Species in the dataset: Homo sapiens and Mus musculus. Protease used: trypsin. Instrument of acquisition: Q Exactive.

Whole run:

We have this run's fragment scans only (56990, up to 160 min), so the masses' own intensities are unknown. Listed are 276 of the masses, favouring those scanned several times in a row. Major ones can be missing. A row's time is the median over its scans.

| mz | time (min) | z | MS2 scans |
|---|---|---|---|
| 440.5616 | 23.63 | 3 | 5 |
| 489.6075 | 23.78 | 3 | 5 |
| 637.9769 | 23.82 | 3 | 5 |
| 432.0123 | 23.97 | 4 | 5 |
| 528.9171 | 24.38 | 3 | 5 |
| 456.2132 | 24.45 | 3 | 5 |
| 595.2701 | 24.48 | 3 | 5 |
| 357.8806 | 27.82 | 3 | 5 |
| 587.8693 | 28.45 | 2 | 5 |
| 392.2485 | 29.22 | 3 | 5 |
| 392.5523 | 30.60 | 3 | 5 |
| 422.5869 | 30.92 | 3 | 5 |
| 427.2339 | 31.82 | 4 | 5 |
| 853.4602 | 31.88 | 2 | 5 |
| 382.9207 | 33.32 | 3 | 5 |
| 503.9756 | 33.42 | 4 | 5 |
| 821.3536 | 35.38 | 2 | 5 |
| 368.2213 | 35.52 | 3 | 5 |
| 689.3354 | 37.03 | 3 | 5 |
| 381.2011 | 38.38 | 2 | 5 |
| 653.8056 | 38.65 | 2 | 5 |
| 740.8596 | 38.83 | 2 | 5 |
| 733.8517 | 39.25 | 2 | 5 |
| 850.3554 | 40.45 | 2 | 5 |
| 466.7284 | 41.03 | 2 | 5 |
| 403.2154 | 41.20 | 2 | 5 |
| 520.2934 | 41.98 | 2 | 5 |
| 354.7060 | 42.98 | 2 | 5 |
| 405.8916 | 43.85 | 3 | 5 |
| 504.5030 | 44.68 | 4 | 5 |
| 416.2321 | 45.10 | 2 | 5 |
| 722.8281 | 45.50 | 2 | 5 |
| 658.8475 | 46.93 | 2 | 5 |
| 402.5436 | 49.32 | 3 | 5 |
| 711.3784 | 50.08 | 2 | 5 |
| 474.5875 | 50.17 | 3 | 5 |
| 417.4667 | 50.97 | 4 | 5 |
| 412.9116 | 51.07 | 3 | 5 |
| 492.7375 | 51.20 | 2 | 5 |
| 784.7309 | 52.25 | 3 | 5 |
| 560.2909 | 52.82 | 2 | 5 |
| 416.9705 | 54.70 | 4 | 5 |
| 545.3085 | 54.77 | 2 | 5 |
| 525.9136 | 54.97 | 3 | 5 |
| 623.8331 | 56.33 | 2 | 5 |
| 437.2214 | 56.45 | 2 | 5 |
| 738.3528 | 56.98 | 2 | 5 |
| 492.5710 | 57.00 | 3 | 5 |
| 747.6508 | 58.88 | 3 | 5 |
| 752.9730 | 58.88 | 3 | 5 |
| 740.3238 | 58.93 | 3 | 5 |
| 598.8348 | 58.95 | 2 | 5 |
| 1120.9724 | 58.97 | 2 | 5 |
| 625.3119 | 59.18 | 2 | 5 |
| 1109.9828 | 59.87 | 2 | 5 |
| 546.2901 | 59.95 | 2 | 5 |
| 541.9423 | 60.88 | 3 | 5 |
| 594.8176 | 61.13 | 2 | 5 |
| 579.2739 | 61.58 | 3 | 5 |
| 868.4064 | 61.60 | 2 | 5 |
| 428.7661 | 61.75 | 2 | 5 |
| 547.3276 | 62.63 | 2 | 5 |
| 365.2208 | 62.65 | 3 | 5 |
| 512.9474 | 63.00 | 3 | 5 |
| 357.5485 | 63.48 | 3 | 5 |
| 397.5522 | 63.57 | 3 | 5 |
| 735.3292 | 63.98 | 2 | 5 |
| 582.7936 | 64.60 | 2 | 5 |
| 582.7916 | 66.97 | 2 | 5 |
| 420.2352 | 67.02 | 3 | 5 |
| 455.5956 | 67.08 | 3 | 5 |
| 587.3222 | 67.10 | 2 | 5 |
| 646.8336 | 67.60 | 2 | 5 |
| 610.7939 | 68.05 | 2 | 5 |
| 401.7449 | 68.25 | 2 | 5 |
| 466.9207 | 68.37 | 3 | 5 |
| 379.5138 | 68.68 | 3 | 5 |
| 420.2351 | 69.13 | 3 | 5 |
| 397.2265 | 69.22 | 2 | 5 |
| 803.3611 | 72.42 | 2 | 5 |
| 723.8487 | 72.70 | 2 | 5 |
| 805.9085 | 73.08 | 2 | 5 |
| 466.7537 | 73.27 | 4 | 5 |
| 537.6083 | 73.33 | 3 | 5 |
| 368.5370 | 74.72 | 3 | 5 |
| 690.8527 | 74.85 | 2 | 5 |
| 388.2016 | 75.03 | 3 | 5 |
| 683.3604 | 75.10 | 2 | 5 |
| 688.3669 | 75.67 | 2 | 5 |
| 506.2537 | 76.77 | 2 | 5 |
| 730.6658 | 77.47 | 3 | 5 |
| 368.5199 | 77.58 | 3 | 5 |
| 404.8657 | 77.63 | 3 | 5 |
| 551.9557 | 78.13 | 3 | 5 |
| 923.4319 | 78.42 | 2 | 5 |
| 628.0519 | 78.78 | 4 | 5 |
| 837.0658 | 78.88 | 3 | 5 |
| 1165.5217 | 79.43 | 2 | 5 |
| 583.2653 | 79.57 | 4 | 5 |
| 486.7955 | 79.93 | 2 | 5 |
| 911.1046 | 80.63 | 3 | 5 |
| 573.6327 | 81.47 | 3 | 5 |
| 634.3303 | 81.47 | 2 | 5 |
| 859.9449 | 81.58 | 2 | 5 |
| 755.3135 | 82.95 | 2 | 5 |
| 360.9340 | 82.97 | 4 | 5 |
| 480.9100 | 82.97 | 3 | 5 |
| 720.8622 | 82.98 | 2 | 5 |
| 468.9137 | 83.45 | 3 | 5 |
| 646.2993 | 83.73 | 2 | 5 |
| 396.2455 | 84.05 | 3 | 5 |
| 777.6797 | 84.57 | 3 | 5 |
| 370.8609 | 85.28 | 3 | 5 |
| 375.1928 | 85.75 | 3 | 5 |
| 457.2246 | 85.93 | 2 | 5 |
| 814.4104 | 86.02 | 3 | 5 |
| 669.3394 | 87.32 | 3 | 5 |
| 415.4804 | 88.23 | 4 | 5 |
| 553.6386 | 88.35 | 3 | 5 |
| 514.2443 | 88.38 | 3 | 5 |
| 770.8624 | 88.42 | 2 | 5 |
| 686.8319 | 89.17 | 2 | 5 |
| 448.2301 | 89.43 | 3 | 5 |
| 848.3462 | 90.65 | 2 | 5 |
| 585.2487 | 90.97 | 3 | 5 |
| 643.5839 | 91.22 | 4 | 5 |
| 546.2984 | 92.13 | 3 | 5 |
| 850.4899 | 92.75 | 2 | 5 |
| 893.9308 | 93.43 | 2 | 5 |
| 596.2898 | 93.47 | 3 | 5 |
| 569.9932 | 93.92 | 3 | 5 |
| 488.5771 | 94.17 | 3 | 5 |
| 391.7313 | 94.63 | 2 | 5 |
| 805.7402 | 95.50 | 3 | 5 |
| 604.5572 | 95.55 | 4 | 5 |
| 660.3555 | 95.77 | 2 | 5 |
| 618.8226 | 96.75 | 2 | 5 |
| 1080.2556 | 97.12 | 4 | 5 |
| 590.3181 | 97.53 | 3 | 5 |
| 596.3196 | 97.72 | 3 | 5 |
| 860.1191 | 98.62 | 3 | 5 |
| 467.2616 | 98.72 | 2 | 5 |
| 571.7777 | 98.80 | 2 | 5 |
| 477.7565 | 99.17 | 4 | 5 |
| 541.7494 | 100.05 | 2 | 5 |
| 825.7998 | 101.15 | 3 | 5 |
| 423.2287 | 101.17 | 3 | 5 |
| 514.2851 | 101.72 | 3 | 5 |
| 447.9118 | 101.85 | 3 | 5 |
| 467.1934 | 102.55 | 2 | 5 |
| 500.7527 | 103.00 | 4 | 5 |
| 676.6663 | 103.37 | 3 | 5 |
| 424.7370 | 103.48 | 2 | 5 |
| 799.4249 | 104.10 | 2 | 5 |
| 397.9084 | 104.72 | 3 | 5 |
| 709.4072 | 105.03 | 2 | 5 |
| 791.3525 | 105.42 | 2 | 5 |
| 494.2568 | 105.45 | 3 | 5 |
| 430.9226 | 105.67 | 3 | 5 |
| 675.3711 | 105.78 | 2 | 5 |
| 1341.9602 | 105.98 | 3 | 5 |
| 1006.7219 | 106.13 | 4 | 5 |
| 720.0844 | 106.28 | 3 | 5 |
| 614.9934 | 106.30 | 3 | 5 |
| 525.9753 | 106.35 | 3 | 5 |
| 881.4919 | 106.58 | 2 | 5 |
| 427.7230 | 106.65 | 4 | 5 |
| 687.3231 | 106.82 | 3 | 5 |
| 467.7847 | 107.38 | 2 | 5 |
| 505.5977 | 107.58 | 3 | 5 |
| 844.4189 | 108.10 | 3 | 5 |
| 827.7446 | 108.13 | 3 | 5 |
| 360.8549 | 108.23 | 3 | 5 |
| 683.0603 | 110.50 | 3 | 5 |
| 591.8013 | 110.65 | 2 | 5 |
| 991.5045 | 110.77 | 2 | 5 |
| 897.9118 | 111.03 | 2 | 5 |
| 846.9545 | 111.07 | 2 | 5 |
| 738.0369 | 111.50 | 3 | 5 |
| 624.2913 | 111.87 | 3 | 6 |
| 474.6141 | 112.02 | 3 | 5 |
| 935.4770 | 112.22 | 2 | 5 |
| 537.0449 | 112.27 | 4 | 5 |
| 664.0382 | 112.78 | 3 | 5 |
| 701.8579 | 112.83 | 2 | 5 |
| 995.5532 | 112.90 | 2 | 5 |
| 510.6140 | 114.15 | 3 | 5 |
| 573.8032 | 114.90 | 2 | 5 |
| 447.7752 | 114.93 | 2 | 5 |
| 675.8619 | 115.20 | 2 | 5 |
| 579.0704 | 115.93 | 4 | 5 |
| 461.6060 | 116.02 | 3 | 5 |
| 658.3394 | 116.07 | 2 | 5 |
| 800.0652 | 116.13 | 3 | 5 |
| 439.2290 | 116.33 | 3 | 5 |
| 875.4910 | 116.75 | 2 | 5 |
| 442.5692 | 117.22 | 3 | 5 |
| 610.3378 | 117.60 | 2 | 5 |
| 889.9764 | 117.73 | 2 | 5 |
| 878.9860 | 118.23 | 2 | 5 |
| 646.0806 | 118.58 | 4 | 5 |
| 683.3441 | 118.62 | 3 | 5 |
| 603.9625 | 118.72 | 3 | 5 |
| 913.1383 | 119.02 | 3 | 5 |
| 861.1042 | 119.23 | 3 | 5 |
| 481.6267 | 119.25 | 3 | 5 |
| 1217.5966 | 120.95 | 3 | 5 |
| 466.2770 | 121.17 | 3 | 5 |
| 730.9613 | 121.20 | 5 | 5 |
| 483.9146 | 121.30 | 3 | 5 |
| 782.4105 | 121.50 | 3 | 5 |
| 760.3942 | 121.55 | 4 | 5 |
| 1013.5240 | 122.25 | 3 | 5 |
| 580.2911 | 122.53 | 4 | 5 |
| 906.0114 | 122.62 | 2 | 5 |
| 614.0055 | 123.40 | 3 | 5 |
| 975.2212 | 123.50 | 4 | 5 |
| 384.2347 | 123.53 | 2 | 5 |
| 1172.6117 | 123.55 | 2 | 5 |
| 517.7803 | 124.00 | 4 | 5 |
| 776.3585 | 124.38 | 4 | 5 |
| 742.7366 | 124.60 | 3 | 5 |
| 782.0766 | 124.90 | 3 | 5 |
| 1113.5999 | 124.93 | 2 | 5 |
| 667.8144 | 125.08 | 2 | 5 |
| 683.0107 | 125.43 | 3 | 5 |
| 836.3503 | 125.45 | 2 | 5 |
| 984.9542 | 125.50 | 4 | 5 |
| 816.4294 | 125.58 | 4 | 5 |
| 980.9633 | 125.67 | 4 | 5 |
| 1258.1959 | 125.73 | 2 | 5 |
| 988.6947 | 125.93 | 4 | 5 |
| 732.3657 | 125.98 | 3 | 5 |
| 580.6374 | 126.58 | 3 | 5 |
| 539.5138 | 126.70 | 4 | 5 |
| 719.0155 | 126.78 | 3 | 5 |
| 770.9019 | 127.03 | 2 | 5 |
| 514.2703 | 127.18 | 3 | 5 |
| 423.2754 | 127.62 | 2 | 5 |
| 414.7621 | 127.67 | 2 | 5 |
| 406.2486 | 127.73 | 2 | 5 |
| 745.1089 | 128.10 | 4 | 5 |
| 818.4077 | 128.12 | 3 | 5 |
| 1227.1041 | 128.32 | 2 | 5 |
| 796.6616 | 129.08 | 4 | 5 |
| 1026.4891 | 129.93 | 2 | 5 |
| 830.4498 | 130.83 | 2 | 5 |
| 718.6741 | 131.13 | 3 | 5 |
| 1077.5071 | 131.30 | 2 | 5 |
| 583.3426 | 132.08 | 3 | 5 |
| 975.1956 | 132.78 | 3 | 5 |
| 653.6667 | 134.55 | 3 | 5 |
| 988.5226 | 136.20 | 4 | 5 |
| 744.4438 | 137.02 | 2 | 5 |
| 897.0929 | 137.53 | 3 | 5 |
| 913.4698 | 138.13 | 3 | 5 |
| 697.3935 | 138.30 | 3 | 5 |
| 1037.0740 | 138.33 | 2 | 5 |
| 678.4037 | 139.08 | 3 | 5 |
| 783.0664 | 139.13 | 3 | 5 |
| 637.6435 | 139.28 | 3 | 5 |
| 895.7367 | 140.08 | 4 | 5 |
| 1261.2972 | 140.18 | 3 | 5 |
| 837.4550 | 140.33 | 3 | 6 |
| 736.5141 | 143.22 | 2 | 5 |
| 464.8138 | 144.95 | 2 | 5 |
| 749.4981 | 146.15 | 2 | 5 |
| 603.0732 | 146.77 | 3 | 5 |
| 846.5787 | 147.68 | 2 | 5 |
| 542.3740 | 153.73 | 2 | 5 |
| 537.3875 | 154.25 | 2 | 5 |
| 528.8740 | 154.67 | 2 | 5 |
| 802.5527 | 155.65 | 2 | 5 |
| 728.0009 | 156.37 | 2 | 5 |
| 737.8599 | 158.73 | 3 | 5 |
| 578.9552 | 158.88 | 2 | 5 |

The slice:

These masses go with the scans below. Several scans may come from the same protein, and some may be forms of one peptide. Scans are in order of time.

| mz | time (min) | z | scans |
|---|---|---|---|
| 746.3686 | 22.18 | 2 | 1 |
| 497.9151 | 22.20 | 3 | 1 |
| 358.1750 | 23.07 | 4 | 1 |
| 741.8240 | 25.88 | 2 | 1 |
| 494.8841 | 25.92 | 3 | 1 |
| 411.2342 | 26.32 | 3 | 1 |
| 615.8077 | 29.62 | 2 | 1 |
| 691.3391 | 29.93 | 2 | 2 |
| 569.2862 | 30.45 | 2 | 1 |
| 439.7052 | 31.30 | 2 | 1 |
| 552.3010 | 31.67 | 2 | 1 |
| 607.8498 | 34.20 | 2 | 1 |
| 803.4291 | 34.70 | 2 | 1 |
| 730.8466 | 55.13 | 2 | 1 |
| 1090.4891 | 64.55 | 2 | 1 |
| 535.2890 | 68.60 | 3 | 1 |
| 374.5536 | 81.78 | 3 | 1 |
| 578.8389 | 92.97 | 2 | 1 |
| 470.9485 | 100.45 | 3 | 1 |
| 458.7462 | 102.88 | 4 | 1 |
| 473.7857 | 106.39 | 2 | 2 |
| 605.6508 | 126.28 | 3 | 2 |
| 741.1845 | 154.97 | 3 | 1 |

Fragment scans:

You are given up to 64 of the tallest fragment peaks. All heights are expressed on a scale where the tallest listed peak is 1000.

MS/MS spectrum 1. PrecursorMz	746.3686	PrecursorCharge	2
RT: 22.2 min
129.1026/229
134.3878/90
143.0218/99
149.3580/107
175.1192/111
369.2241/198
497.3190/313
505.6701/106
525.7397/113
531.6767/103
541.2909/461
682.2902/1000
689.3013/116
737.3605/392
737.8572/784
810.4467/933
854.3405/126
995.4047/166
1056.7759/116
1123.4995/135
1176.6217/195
Peptide call: GTHDRDPSEKPPR
Est. probability: 90%
Fragment ions: 175.1192 y1, 369.2241 y3, 497.3190 y4, 541.2909 y9++, 682.2902 b6, 737.3605 prec-H2O++, 737.8572 prec-NH3++, 810.4467 y7

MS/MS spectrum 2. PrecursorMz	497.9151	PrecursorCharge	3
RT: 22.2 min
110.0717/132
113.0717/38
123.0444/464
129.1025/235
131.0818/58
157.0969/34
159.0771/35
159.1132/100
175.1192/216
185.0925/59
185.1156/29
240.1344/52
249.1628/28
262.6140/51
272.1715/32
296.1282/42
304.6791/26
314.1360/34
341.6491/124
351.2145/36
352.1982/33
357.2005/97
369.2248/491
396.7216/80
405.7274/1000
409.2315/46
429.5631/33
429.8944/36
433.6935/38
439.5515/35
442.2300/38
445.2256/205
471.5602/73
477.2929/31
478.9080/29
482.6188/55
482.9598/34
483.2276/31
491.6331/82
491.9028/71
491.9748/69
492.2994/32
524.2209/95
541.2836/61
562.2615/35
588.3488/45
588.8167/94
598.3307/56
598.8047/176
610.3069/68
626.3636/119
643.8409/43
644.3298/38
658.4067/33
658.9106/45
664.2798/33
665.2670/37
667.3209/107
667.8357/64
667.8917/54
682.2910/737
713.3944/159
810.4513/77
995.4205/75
Same neutral mass as scan 1, at another charge and at about the same time. Recurring here: scan 1's b6, y1, y3 and y7.
Peptide call: GTHDRDPSEKPPR
Est. probability: 99%
Fragment ions: 110.0717 immonium H, 131.0818 a2, 157.0969 int(PS-CO), 159.0771 b2, 175.1192 y1, 185.0925 int(PS), 185.1156 y3++, 249.1628 y4++, 272.1715 y2, 304.6791 y5-H2O++, 314.1360 int(PSE), 341.6491 b6++, 351.2145 y3-H2O, 352.1982 y3-NH3, 357.2005 y6++, 369.2248 y3, 396.7216 y7-H2O++, 405.7274 y7++, 433.6935 b8++, 442.2300 int(PSEK), 445.2256 y11+++, 478.9080 y12+++, 524.2209 int(HDRD), 562.2615 b10++, 598.8047 y10++, 626.3636 y5, 664.2798 b6-H2O, 665.2670 b6-NH3, 682.2910 b6, 713.3944 y6, 810.4513 y7, 995.4205 b9

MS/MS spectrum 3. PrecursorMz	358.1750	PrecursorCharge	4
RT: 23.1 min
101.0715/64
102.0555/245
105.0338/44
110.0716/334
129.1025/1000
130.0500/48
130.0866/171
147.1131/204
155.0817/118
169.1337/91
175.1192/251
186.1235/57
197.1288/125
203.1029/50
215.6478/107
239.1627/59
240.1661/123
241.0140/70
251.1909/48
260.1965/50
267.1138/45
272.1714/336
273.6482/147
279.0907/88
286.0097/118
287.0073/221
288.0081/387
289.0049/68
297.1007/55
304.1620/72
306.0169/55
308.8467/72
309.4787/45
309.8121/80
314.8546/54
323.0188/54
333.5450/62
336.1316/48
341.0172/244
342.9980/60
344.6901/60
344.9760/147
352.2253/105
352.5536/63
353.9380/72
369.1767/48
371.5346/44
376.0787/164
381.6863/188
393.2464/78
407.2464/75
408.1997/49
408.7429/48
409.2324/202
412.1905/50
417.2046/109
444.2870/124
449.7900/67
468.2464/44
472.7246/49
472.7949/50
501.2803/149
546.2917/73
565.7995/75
Peptide call: VPPSSEASEHHPR
Est. probability: 99%
Fragment ions: 102.0555 immonium E, 110.0716 immonium H, 169.1337 a2, 175.1192 y1, 197.1288 b2, 272.1714 y2, 273.6482 y4++, 369.1767 int(PPSS), 381.6863 y6++, 408.1997 y7-H2O++, 409.2324 y3, 417.2046 y7++, 468.2464 b5, 472.7246 y8-H2O++, 546.2917 y4

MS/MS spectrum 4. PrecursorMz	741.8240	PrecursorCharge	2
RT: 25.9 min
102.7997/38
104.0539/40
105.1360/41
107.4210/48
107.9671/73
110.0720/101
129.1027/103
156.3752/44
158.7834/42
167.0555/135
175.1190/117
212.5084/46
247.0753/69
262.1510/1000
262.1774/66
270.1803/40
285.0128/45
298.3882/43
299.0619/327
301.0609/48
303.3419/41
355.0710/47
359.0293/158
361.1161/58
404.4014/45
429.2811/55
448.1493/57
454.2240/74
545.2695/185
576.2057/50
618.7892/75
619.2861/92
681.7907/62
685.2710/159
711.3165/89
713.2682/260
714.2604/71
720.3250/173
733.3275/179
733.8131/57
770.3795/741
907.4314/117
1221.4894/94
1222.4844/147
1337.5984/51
Peptide call: MDNSQHPQPADSR
Est. probability: 99%
Fragment ions: 104.0539 immonium M, 110.0720 immonium H, 175.1190 y1, 247.0753 b2, 262.1510 y2, 361.1161 b3, 448.1493 b4, 454.2240 y8++, 545.2695 y5, 576.2057 b5, 618.7892 y11++, 619.2861 y11++ isotope, 685.2710 a6, 713.2682 b6, 770.3795 y7, 907.4314 y8, 1221.4894 b11

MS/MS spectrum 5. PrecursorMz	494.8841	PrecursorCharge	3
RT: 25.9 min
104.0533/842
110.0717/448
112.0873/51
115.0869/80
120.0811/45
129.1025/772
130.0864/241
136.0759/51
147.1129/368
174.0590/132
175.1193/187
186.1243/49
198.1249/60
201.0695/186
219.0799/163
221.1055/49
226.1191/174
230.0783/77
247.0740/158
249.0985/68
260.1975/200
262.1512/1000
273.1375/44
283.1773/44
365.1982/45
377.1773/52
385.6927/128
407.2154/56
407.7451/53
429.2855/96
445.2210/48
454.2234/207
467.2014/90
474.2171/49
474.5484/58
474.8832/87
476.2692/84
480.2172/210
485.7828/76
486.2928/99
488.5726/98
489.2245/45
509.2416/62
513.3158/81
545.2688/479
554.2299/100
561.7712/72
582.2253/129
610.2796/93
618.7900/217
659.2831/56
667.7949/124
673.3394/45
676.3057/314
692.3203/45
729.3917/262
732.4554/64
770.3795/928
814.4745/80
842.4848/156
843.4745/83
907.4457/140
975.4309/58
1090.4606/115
The same neutral mass as scan 4, at another charge and at about the same time. Shared peaks include scan 4's b2, y1, y2, y5, y7, y8, y8++ and y11++.
Peptide call: MDNSQHPQPADSR
Est. probability: 99%
Fragment ions: 104.0533 immonium M, 110.0717 immonium H, 112.0873 immonium R-NH3, 175.1193 y1, 198.1249 int(PQ-CO), 219.0799 a2, 226.1191 int(PQ), 230.0783 int(DN), 247.0740 b2, 262.1512 y2, 273.1375 y5++, 377.1773 y3, 385.6927 y7++, 445.2210 y8-H2O++, 454.2234 y8++, 467.2014 int(NSQH), 509.2416 y9-H2O++, 545.2688 y5, 561.7712 y10++, 610.2796 y11-NH3++, 618.7900 y11++, 667.7949 y12-NH3++, 676.3057 y12++, 770.3795 y7, 907.4457 y8

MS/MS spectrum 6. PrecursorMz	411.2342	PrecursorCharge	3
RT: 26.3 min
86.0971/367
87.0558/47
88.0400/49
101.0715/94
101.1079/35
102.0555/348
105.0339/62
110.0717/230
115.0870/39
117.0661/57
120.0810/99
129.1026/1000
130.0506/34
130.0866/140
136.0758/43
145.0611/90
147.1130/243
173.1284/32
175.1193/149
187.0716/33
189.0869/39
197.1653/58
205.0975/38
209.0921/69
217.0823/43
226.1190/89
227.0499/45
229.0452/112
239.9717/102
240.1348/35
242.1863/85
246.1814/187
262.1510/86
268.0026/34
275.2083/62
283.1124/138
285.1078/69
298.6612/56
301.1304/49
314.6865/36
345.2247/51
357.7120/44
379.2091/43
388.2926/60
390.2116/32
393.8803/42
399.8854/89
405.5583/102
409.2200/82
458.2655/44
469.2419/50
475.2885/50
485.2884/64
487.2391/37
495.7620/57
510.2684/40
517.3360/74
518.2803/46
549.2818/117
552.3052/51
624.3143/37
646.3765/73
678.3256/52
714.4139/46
Peptide call: KLSEQEELKK
Est. probability: 99%
Fragment ions: 86.0971 immonium L/I, 101.0715 immonium Q, 101.1079 a1, 102.0555 immonium E, 129.1026 y1-H2O, 130.0866 y1-NH3, 147.1130 y1, 242.1863 b2, 275.2083 y2, 314.6865 y5-H2O++, 379.2091 y6-NH3++, 388.2926 y3, 405.5583 prec-NH3+++, 458.2655 b4, 495.7620 y8++, 517.3360 y4, 552.3052 y9++, 646.3765 y5

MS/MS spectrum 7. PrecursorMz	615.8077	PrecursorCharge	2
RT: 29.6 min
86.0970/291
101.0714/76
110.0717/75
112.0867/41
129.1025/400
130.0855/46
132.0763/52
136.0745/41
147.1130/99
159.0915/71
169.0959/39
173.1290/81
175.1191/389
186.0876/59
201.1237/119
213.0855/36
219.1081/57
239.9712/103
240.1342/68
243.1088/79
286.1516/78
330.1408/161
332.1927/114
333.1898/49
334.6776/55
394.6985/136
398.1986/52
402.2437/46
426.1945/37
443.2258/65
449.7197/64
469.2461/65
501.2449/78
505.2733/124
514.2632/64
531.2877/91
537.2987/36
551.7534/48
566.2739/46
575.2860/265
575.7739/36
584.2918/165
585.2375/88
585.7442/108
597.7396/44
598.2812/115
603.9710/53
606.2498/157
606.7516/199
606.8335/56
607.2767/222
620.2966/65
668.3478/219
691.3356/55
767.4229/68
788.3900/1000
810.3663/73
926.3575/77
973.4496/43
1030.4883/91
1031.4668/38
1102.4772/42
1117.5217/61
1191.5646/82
Peptide call: LSGGQPADTQTR
Est. probability: 99%
Fragment ions: 86.0970 immonium L/I, 101.0714 immonium Q, 112.0867 immonium R-NH3, 173.1290 a2, 175.1191 y1, 201.1237 b2, 240.1342 b3-H2O, 243.1088 int(GGQ), 330.1408 int(SGGQ), 394.6985 y7++, 426.1945 b5-NH3, 443.2258 b5, 449.7197 y8-H2O++, 505.2733 y4, 620.2966 y5, 691.3356 y6, 788.3900 y7, 810.3663 b9-NH3, 1030.4883 y10, 1117.5217 y11

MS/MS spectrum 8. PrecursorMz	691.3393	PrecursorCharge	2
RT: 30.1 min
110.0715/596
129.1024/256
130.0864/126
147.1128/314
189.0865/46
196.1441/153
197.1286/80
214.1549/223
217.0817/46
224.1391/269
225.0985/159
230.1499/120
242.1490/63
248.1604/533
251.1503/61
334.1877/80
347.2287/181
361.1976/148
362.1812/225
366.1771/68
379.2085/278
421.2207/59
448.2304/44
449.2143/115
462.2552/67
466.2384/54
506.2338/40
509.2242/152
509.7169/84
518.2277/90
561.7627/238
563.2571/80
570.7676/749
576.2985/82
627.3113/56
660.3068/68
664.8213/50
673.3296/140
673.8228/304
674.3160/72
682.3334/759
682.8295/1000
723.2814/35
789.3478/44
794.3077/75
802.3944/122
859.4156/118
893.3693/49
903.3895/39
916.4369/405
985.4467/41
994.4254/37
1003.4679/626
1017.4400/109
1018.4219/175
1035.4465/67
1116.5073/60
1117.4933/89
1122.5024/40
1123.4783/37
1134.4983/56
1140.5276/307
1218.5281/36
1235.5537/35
Peptide call: QLHSGGPENDVTK
Est. probability: 99%
Fragment ions: 110.0715 immonium H, 129.1024 y1-H2O, 130.0864 y1-NH3, 147.1128 y1, 214.1549 a2, 224.1391 b2-H2O, 225.0985 int(HS), 230.1499 y2-H2O, 242.1490 b2, 248.1604 y2, 251.1503 int(LH), 347.2287 y3, 361.1976 b3-H2O, 362.1812 b3-NH3, 379.2085 b3, 448.2304 b4-H2O, 449.2143 b4-NH3, 462.2552 y4, 466.2384 b4, 506.2338 b5-NH3, 509.2242 b10-H2O++, 509.7169 b10-NH3++, 518.2277 b10++, 561.7627 y11-H2O++, 563.2571 b6-NH3, 570.7676 y11++, 576.2985 y5, 627.3113 y12++, 660.3068 b7-NH3, 682.3334 prec-H2O++, 682.8295 prec-NH3++, 789.3478 b8-NH3, 802.3944 y7, 859.4156 y8, 903.3895 b9-NH3, 916.4369 y9, 1003.4679 y10, 1017.4400 b10-H2O, 1018.4219 b10-NH3, 1035.4465 b10, 1116.5073 b11-H2O, 1117.4933 b11-NH3, 1140.5276 y11, 1218.5281 b12-NH3, 1235.5537 b12

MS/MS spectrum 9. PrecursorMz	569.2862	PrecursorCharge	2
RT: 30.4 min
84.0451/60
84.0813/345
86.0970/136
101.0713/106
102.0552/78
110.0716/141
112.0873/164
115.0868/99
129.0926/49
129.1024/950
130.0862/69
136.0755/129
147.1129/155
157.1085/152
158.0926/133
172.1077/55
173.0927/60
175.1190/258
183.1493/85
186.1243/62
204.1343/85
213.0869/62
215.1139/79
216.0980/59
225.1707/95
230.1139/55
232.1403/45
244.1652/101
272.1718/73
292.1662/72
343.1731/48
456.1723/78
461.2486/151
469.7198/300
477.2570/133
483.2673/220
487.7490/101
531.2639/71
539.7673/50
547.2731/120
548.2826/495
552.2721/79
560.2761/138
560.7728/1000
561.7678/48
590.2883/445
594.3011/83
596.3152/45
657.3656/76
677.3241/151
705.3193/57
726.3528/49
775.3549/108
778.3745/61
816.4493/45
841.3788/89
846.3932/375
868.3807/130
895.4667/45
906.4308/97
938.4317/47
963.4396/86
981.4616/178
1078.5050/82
Peptide call: RIYDETQGR
Est. probability: 99%
Fragment ions: 84.0451 immonium E-H2O, 86.0970 immonium L/I, 101.0713 immonium Q, 102.0552 immonium E, 112.0873 immonium R-NH3, 136.0755 immonium Y, 157.1085 y1-H2O, 158.0926 y1-NH3, 175.1190 y1, 215.1139 y2-NH3, 230.1139 int(TQ), 232.1403 y2, 343.1731 y3-NH3, 461.2486 y4, 548.2826 b4, 560.2761 prec-H2O++, 560.7728 prec-NH3++, 590.2883 y5, 677.3241 b5, 705.3193 y6, 778.3745 b6, 868.3807 y7, 906.4308 b7, 981.4616 y8

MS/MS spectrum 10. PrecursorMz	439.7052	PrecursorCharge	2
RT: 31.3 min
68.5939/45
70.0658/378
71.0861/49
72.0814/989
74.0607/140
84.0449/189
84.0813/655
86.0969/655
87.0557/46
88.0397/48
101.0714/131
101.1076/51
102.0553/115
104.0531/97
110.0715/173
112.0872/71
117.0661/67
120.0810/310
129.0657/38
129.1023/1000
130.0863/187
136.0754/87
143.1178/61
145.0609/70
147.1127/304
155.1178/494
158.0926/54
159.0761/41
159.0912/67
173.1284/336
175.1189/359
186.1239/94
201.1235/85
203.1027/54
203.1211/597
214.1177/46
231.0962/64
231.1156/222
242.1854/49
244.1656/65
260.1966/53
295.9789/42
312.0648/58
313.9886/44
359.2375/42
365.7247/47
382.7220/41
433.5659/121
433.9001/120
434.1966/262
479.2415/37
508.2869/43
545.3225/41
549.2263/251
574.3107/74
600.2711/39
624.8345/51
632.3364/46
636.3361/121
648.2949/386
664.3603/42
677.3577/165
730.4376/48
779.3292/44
Peptide call: VMVDSGDR
Est. probability: 99%
Fragment ions: 72.0814 immonium V, 88.0397 immonium D, 104.0531 immonium M, 112.0872 immonium R-NH3, 158.0926 y1-NH3, 175.1189 y1, 203.1211 a2, 231.1156 b2, 434.1966 y4, 549.2263 y5, 648.2949 y6, 779.3292 y7

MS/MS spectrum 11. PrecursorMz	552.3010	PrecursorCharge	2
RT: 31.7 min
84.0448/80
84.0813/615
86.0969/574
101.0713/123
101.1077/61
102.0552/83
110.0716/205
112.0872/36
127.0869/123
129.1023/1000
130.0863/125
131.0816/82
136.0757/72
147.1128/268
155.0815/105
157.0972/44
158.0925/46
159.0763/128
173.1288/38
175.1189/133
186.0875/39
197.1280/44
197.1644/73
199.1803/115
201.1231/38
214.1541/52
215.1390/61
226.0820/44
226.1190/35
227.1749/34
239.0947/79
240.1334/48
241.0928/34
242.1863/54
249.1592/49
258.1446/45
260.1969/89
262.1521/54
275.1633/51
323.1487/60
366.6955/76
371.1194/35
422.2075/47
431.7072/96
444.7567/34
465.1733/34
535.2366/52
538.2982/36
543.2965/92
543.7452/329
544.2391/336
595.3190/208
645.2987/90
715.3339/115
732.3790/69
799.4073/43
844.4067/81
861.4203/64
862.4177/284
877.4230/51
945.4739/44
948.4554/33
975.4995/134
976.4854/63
Against scan 6, this peptide measures about 128.09 Da lighter. Shared peaks include that scan's b2 and y1. Moved by the same mass, divided by the ion's charge: scan 6's y3 to 260.1969 (y2 here), y8++ to 431.7072 (y7++ here).
Peptide call: KLSEQEELK
Est. probability: 99%
Fragment ions: 84.0448 immonium E-H2O, 84.0813 immonium K-NH3, 86.0969 immonium L/I, 101.0713 immonium Q, 101.1077 a1, 102.0552 immonium E, 129.1023 y1-H2O, 130.0863 y1-NH3, 147.1128 y1, 242.1863 b2, 260.1969 y2, 431.7072 y7++, 543.2965 prec-H2O++, 844.4067 b7, 862.4177 y7, 975.4995 y8
Further peaks fit a co-eluting peptide: QDEHGYISR (2+), giving 175.1189 y1, 262.1521 y2, 538.2982 y4, 595.3190 y5, 732.3790 y6, 861.4203 y7

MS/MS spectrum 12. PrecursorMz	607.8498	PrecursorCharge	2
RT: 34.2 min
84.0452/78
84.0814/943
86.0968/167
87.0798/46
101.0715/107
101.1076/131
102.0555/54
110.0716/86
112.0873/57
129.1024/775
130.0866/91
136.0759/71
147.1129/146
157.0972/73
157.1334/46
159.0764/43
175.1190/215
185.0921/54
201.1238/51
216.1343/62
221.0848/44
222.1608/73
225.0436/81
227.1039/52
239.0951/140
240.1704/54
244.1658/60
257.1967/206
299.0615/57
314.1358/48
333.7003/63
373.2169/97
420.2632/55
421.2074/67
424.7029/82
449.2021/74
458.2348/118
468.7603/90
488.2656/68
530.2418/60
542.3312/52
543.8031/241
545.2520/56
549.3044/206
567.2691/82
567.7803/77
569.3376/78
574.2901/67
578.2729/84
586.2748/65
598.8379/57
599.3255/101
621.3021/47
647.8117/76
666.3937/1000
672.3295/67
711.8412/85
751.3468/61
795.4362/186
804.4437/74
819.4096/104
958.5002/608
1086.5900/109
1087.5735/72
Peptide call: KKYEPPVPTR
Est. probability: 99%
Fragment ions: 84.0452 immonium E-H2O, 84.0814 immonium K-NH3, 101.1076 a1, 102.0555 immonium E, 112.0873 immonium R-NH3, 136.0759 immonium Y, 175.1190 y1, 227.1039 int(EP), 240.1704 b2-NH3, 257.1967 b2, 333.7003 y6++, 373.2169 y3, 420.2632 b3, 421.2074 int(KYE), 543.8031 y9++, 549.3044 b4, 569.3376 y5, 598.8379 prec-H2O++, 666.3937 y6, 795.4362 y7, 958.5002 y8, 1086.5900 y9

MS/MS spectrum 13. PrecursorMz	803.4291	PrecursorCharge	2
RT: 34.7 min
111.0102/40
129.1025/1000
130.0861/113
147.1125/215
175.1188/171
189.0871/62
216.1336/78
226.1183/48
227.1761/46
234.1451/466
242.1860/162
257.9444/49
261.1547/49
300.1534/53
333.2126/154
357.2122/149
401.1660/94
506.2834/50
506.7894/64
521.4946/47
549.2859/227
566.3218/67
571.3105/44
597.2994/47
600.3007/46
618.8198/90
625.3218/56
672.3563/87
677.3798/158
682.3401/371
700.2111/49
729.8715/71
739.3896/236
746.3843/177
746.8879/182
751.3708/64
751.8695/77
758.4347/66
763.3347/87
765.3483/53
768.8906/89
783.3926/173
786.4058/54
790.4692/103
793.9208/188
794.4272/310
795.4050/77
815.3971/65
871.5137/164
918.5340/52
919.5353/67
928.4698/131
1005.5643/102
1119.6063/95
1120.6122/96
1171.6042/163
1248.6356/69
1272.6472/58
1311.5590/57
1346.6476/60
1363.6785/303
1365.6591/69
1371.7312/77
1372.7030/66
Peptide call: LKDENSQLKSEVSK as its M+1 isotope
Est. probability: 99%
Fragment ions: 129.1025 y1-H2O, 130.0861 y1-NH3, 147.1125 y1, 216.1336 y2-H2O, 234.1451 y2, 242.1860 b2, 333.2126 y3, 357.2122 b3, 549.2859 y5, 600.3007 b5, 677.3798 y6, 682.3401 y12++, 729.8715 b13++, 746.3843 y13++, 746.8879 y13++ isotope, 790.4692 y7, 793.9208 prec-H2O++, 794.4272 prec-NH3++, 815.3971 b7, 918.5340 y8, 919.5353 y8 isotope, 928.4698 b8, 1005.5643 y9, 1119.6063 y10, 1120.6122 y10 isotope, 1248.6356 y11, 1272.6472 b11, 1346.6476 y12-NH3, 1363.6785 y12, 1371.7312 b12

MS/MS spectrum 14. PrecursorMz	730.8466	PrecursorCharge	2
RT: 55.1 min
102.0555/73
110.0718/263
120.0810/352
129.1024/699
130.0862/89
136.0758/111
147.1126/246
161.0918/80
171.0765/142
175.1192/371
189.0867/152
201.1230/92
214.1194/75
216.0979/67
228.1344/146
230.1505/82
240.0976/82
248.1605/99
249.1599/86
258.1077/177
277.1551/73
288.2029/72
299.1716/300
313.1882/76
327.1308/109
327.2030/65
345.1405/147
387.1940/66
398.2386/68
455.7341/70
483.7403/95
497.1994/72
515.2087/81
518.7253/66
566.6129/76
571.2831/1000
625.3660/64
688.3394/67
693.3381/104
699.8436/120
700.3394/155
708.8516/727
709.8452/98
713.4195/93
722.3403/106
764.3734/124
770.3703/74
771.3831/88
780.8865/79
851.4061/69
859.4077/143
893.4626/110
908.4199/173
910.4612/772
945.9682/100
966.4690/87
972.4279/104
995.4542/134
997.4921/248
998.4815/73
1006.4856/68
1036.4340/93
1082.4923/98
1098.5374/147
Peptide call: TSSSTSPLEPPSDR
Est. probability: 99%
Fragment ions: 102.0555 immonium E, 161.0918 a2, 171.0765 b2-H2O, 175.1192 y1, 189.0867 b2, 258.1077 b3-H2O, 345.1405 b4-H2O, 455.7341 y8++, 571.2831 y5, 910.4612 y8, 997.4921 y9, 1098.5374 y10
Further peaks fit a co-eluting peptide: TKSENGLEFTSSGSANTETTK (3+), giving 147.1126 y1, 230.1505 b2, 248.1605 y2, 693.3381 y6, 764.3734 y7, 851.4061 y8, 1006.4856 b9, 1082.4923 y11

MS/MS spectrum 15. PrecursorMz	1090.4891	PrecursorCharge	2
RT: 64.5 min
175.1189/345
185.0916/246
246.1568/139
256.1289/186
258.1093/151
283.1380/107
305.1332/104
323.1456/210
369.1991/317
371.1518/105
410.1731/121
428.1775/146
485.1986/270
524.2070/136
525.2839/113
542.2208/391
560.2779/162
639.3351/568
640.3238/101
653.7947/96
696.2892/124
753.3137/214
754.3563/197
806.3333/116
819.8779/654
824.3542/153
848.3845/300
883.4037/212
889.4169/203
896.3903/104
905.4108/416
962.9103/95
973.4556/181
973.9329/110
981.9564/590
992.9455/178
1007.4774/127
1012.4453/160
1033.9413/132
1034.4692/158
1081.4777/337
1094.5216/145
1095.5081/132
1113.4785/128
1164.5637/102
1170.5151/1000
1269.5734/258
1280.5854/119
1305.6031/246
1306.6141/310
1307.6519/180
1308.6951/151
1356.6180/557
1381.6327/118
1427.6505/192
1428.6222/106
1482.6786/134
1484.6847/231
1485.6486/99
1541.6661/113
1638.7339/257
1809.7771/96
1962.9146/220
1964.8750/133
Peptide call: (+42.01)-AAADGGGPGGASVGTEEDGGGVGHR
Est. probability: 99%
Fragment ions: 175.1189 y1, 185.0916 b2, 256.1289 b3, 258.1093 int(AAD), 283.1380 int(PGGA), 369.1991 y3, 371.1518 b4, 410.1731 b5-H2O, 428.1775 b5, 485.1986 b6, 524.2070 b7-H2O, 525.2839 y5, 542.2208 b7, 639.3351 y7, 696.2892 b9, 753.3137 b10, 754.3563 y8, 806.3333 b11-H2O, 819.8779 y18++, 824.3542 b11, 848.3845 y19++, 883.4037 y9, 896.3903 y21-H2O++, 905.4108 y21++, 962.9103 y22++, 1012.4453 y10, 1033.9413 y24++, 1081.4777 prec-H2O++, 1113.4785 y11, 1170.5151 y12, 1269.5734 y13, 1356.6180 y14, 1427.6505 y15, 1484.6847 y16, 1541.6661 y17, 1638.7339 y18, 1809.7771 y21

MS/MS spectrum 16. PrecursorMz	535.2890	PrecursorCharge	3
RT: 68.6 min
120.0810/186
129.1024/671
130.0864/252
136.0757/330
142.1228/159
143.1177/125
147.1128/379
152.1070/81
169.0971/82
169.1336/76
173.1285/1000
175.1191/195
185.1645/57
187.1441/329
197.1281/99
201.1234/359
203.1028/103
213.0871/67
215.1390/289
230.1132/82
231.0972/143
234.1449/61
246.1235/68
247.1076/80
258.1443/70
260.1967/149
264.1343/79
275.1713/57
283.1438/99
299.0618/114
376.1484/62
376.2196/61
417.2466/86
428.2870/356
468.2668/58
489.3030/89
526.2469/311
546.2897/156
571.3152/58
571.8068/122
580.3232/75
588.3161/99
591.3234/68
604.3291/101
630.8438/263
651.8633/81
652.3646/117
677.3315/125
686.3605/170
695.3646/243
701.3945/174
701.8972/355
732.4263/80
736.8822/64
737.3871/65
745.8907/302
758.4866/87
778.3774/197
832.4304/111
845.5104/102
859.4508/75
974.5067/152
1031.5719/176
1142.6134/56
Peptide call: LTETQGELKDLTQK
Est. probability: 99%
Fragment ions: 129.1024 y1-H2O, 130.0864 y1-NH3, 147.1128 y1, 187.1441 a2, 197.1281 b2-H2O, 215.1390 b2, 258.1443 y2-NH3, 275.1713 y2, 376.2196 y3, 489.3030 y4, 571.3152 y10-H2O++, 571.8068 y10-NH3++, 580.3232 y10++, 604.3291 y5, 630.8438 y11++, 686.3605 y12-H2O++, 695.3646 y12++, 732.4263 y6, 736.8822 y13-H2O++, 737.3871 y13-H2O++ isotope, 745.8907 y13++, 845.5104 y7, 1031.5719 y9, 1142.6134 y10-NH3

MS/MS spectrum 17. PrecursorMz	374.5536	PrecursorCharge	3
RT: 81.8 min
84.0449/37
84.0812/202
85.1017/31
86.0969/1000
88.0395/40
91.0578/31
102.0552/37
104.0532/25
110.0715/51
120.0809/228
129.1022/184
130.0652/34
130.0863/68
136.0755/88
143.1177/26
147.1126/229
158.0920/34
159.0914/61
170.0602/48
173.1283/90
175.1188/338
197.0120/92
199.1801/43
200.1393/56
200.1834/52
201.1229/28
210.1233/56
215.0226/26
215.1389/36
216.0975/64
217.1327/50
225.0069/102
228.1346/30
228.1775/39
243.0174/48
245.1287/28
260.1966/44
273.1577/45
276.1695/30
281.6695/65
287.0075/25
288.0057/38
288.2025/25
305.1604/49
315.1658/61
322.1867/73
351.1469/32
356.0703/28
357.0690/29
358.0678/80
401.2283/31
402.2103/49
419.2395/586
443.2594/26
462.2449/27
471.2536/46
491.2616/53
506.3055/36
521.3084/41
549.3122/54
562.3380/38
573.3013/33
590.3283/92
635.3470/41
Peptide call: FKTNVLPFR
Est. probability: 99%
Fragment ions: 84.0812 immonium K-NH3, 86.0969 immonium L/I, 120.0809 immonium F, 158.0920 y1-NH3, 175.1188 y1, 210.1233 y3++, 216.0975 int(TN), 217.1327 int(PF-CO), 245.1287 int(PF), 276.1695 b2, 305.1604 y2-NH3, 315.1658 int(TNV), 322.1867 y2, 401.2283 y3-H2O, 402.2103 y3-NH3, 419.2395 y3, 443.2594 int(KTNV), 491.2616 b4, 562.3380 a5, 573.3013 b5-NH3, 590.3283 b5

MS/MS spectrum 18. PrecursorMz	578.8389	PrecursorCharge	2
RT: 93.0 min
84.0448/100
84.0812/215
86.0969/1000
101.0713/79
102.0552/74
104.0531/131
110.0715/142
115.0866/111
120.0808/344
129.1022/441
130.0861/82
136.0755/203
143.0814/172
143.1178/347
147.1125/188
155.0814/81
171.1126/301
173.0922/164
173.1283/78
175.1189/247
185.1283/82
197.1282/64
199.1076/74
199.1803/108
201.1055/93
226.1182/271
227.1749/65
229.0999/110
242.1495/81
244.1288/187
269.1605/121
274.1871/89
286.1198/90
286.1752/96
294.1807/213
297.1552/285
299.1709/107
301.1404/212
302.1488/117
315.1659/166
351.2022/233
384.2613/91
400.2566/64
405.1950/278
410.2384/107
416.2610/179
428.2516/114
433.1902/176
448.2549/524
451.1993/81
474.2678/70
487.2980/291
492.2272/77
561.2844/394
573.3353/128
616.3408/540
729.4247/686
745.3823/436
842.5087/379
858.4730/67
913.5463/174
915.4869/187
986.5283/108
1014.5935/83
Peptide call: AATALLEAGLAR
Est. probability: 99%
Fragment ions: 84.0448 immonium E-H2O, 86.0969 immonium L/I, 102.0552 immonium E, 115.0866 a2, 143.0814 b2, 175.1189 y1, 226.1182 b3-H2O, 244.1288 b3, 286.1752 int(TAL), 297.1552 b4-H2O, 315.1659 b4, 400.2566 a5, 410.2384 b5-H2O, 416.2610 y4, 428.2516 b5, 487.2980 y5, 616.3408 y6, 729.4247 y7, 842.5087 y8, 913.5463 y9, 1014.5935 y10
Further peaks fit a co-eluting peptide: GLAGLGDVAEVR (2+), giving 171.1126 b2, 242.1495 b3, 274.1871 y2, 299.1709 b4, 474.2678 y4, 573.3353 y5, 745.3823 y7, 858.4730 y8, 915.4869 y9, 986.5283 y10

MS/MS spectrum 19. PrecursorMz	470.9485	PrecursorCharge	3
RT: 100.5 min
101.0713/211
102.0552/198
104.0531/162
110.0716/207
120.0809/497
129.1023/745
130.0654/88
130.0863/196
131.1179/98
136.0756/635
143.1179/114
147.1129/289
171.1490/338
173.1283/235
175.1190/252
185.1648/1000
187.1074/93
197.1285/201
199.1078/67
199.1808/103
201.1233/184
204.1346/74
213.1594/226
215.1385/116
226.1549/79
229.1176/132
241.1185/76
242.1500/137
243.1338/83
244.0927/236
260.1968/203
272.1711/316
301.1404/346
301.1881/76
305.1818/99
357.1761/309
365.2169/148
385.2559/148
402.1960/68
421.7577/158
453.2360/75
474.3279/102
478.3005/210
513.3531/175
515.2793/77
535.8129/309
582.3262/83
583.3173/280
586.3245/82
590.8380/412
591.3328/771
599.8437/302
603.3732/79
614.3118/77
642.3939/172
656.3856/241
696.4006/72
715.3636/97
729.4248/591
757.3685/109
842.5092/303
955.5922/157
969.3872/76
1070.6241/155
Peptide call: VLQDLLSEKLPR
Est. probability: 99%
Fragment ions: 101.0713 immonium Q, 102.0552 immonium E, 173.1283 int(LS-CO), 175.1190 y1, 185.1648 a2, 201.1233 int(LS), 213.1594 b2, 229.1176 int(DL), 242.1500 int(LQ), 244.0927 int(QD), 272.1711 y2, 357.1761 int(LQD), 365.2169 y6++, 385.2559 y3, 421.7577 y7++, 478.3005 y8++, 513.3531 y4, 535.8129 y9++, 590.8380 y10-H2O++, 591.3328 y10-NH3++, 599.8437 y10++, 642.3939 y5, 656.3856 y11++, 729.4248 y6, 842.5092 y7, 955.5922 y8, 1070.6241 y9
Further peaks fit a co-eluting peptide: SRPELLEYYIK (3+), giving 147.1129 y1, 260.1968 y2, 583.3173 b5, 586.3245 y4, 696.4006 b6, 715.3636 y5

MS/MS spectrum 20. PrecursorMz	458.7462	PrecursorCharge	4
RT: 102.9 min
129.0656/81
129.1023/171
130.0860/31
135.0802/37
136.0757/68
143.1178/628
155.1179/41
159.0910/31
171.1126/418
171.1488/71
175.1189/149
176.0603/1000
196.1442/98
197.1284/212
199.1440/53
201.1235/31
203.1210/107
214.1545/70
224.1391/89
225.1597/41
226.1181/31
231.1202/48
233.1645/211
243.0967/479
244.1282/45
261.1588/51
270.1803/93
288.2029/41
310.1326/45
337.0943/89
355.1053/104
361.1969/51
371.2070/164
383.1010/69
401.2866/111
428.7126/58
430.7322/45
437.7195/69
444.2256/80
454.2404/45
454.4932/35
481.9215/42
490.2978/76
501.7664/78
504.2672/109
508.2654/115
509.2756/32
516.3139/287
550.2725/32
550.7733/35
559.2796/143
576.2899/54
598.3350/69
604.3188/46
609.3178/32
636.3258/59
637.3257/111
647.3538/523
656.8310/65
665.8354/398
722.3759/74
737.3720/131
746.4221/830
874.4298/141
Peptide call: QIFLGGVDKHTQFWR
Est. probability: 99%
Fragment ions: 159.0910 immonium W, 175.1189 y1, 214.1545 a2, 224.1391 b2-H2O, 361.1969 y2, 371.2070 b3-H2O, 428.7126 y6-H2O++, 437.7195 y6++, 444.2256 y11+++, 454.2404 prec-H2O++++, 454.4932 prec-NH3++++, 481.9215 y12+++, 501.7664 y7++, 508.2654 y3, 550.2725 y8-H2O++, 550.7733 y8-H2O++ isotope, 559.2796 y8++, 598.3350 b6-H2O, 636.3258 y4, 637.3257 y10++, 656.8310 y11-H2O++, 665.8354 y11++, 722.3759 y12++, 737.3720 y5, 874.4298 y6
Further peaks fit a co-eluting peptide: AVVMDLLR (2+), giving 171.1126 b2, 270.1803 b3, 288.2029 y2, 401.2866 y3, 516.3139 y4, 647.3538 y5, 746.4221 y6

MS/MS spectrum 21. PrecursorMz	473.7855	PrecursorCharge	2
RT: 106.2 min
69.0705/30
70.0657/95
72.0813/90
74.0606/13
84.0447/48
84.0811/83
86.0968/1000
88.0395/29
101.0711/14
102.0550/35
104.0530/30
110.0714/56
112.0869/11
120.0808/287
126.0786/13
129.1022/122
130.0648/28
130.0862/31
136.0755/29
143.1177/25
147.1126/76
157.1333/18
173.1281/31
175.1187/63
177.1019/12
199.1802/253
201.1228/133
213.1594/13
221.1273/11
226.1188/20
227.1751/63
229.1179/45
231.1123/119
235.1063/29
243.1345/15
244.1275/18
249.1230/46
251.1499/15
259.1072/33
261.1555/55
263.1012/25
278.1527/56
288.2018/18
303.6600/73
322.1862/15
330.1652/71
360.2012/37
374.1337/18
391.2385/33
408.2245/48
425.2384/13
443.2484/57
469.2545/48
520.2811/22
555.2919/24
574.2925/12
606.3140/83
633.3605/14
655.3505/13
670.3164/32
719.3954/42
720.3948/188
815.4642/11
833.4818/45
Peptide call: ILSLELMK
Est. probability: 99%
Fragment ions: 84.0447 immonium E-H2O, 84.0811 immonium K-NH3, 86.0968 immonium L/I, 102.0550 immonium E, 104.0530 immonium M, 129.1022 y1-H2O, 130.0862 y1-NH3, 147.1126 y1, 173.1281 int(LS-CO), 199.1802 a2, 201.1228 int(LS), 227.1751 b2, 243.1345 int(LE), 278.1527 y2, 330.1652 int(SLE), 391.2385 y3, 443.2484 int(LSLE), 520.2811 y4, 633.3605 y5, 720.3948 y6, 815.4642 y7-H2O, 833.4818 y7

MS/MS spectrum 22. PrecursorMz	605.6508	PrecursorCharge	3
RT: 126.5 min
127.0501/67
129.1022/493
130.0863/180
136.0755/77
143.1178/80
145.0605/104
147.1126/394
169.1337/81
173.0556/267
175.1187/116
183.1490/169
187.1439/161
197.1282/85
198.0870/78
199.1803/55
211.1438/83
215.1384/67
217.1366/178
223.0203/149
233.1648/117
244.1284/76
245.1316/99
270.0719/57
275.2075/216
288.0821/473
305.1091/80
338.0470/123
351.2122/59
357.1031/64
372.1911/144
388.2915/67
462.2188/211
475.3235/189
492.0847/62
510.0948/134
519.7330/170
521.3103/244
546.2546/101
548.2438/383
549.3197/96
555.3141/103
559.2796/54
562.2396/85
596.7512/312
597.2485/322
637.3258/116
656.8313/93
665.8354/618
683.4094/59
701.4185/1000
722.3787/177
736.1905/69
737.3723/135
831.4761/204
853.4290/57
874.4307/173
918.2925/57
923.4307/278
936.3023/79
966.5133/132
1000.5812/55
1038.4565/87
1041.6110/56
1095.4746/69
Compared with scan 20, the neutral mass is about 17.03 Da lighter. The peaks in common include that scan's y1, y5, y6, y8++, y10++, y11++ and y12++.
Peptide call: (-17.03)-QIFLGGVDKHTQFWR
Est. probability: 99%
Fragment ions: 175.1187 y1, 197.1282 a2, 372.1911 b3, 559.2796 y8++, 637.3258 y10++, 656.8313 y11-H2O++, 665.8354 y11++, 722.3787 y12++, 737.3723 y5, 874.4307 y6

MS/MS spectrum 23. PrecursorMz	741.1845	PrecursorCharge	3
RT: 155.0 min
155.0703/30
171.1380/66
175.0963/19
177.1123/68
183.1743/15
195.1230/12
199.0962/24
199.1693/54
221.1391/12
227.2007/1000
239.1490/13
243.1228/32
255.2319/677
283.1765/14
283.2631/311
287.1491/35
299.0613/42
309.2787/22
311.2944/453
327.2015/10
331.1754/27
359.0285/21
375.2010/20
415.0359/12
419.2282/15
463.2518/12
Peptide call: unknown

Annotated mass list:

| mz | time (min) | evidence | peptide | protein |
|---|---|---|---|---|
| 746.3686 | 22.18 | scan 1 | GTHDRDPSEKPPR | ZNF622 |
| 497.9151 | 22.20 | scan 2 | GTHDRDPSEKPPR | ZNF622 |
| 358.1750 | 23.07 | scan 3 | VPPSSEASEHHPR | POLR2M |
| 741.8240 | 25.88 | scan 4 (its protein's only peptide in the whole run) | MDNSQHPQPADSR | TOP3A (rests on one peptide) |
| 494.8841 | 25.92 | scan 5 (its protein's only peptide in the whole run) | MDNSQHPQPADSR | TOP3A (rests on one peptide) |
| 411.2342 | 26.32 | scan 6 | KLSEQEELKK | SMCHD1 |
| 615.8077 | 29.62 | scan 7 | LSGGQPADTQTR | KNSTRN |
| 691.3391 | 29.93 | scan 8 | QLHSGGPENDVTK | KNSTRN |
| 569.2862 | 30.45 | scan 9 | RIYDETQGR | SMCHD1 |
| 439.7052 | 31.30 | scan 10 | VMVDSGDR | RALGAPB |
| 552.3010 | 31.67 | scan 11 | KLSEQEELK | SMCHD1 |
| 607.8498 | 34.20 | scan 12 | KKYEPPVPTR | PSMC1 |
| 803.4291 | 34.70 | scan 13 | LKDENSQLKSEVSK as its M+1 isotope | HMMR |
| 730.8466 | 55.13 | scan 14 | TSSSTSPLEPPSDR | PATJ |
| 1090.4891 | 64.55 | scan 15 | (+42.01)-AAADGGGPGGASVGTEEDGGGVGHR | SMCHD1 |
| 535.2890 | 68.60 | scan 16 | LTETQGELKDLTQK | KNSTRN |
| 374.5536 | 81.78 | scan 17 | FKTNVLPFR | POLR2M |
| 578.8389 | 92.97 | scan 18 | AATALLEAGLAR | PTPMT1 |
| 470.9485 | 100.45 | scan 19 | VLQDLLSEKLPR | TBC1D2 |
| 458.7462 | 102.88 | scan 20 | QIFLGGVDKHTQFWR | SLC25A6 |
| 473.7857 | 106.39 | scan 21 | ILSLELMK | HMMR |
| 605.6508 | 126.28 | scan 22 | (-17.03)-QIFLGGVDKHTQFWR | SLC25A6 |
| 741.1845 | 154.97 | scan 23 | not assigned | - |

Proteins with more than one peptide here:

- Scans 3 and 17: 2 peptides of DNA-directed RNA polymerase II subunit GRINL1A (POLR2M, P0CAP2). These scans cover residues 162-174 and 249-257 of its 368 residues.
- Scans 6, 9, 11 and 15: 4 peptides of Structural maintenance of chromosomes flexible hinge domain-containing protein 1 (SMCHD1, A6NHR9). These scans cover residues 2-26, 1695-1704 and 1762-1770 of its 2005 residues.
- Scans 7, 8 and 16: 3 peptides of Small kinetochore-associated protein (KNSTRN, Q9Y448). These scans cover residues 95-106, 125-137 and 193-206 of its 316 residues.
- Scans 13 and 21: 2 peptides of Hyaluronan mediated motility receptor (HMMR, O75330). These scans cover residues 165-172 and 644-657 of its 724 residues.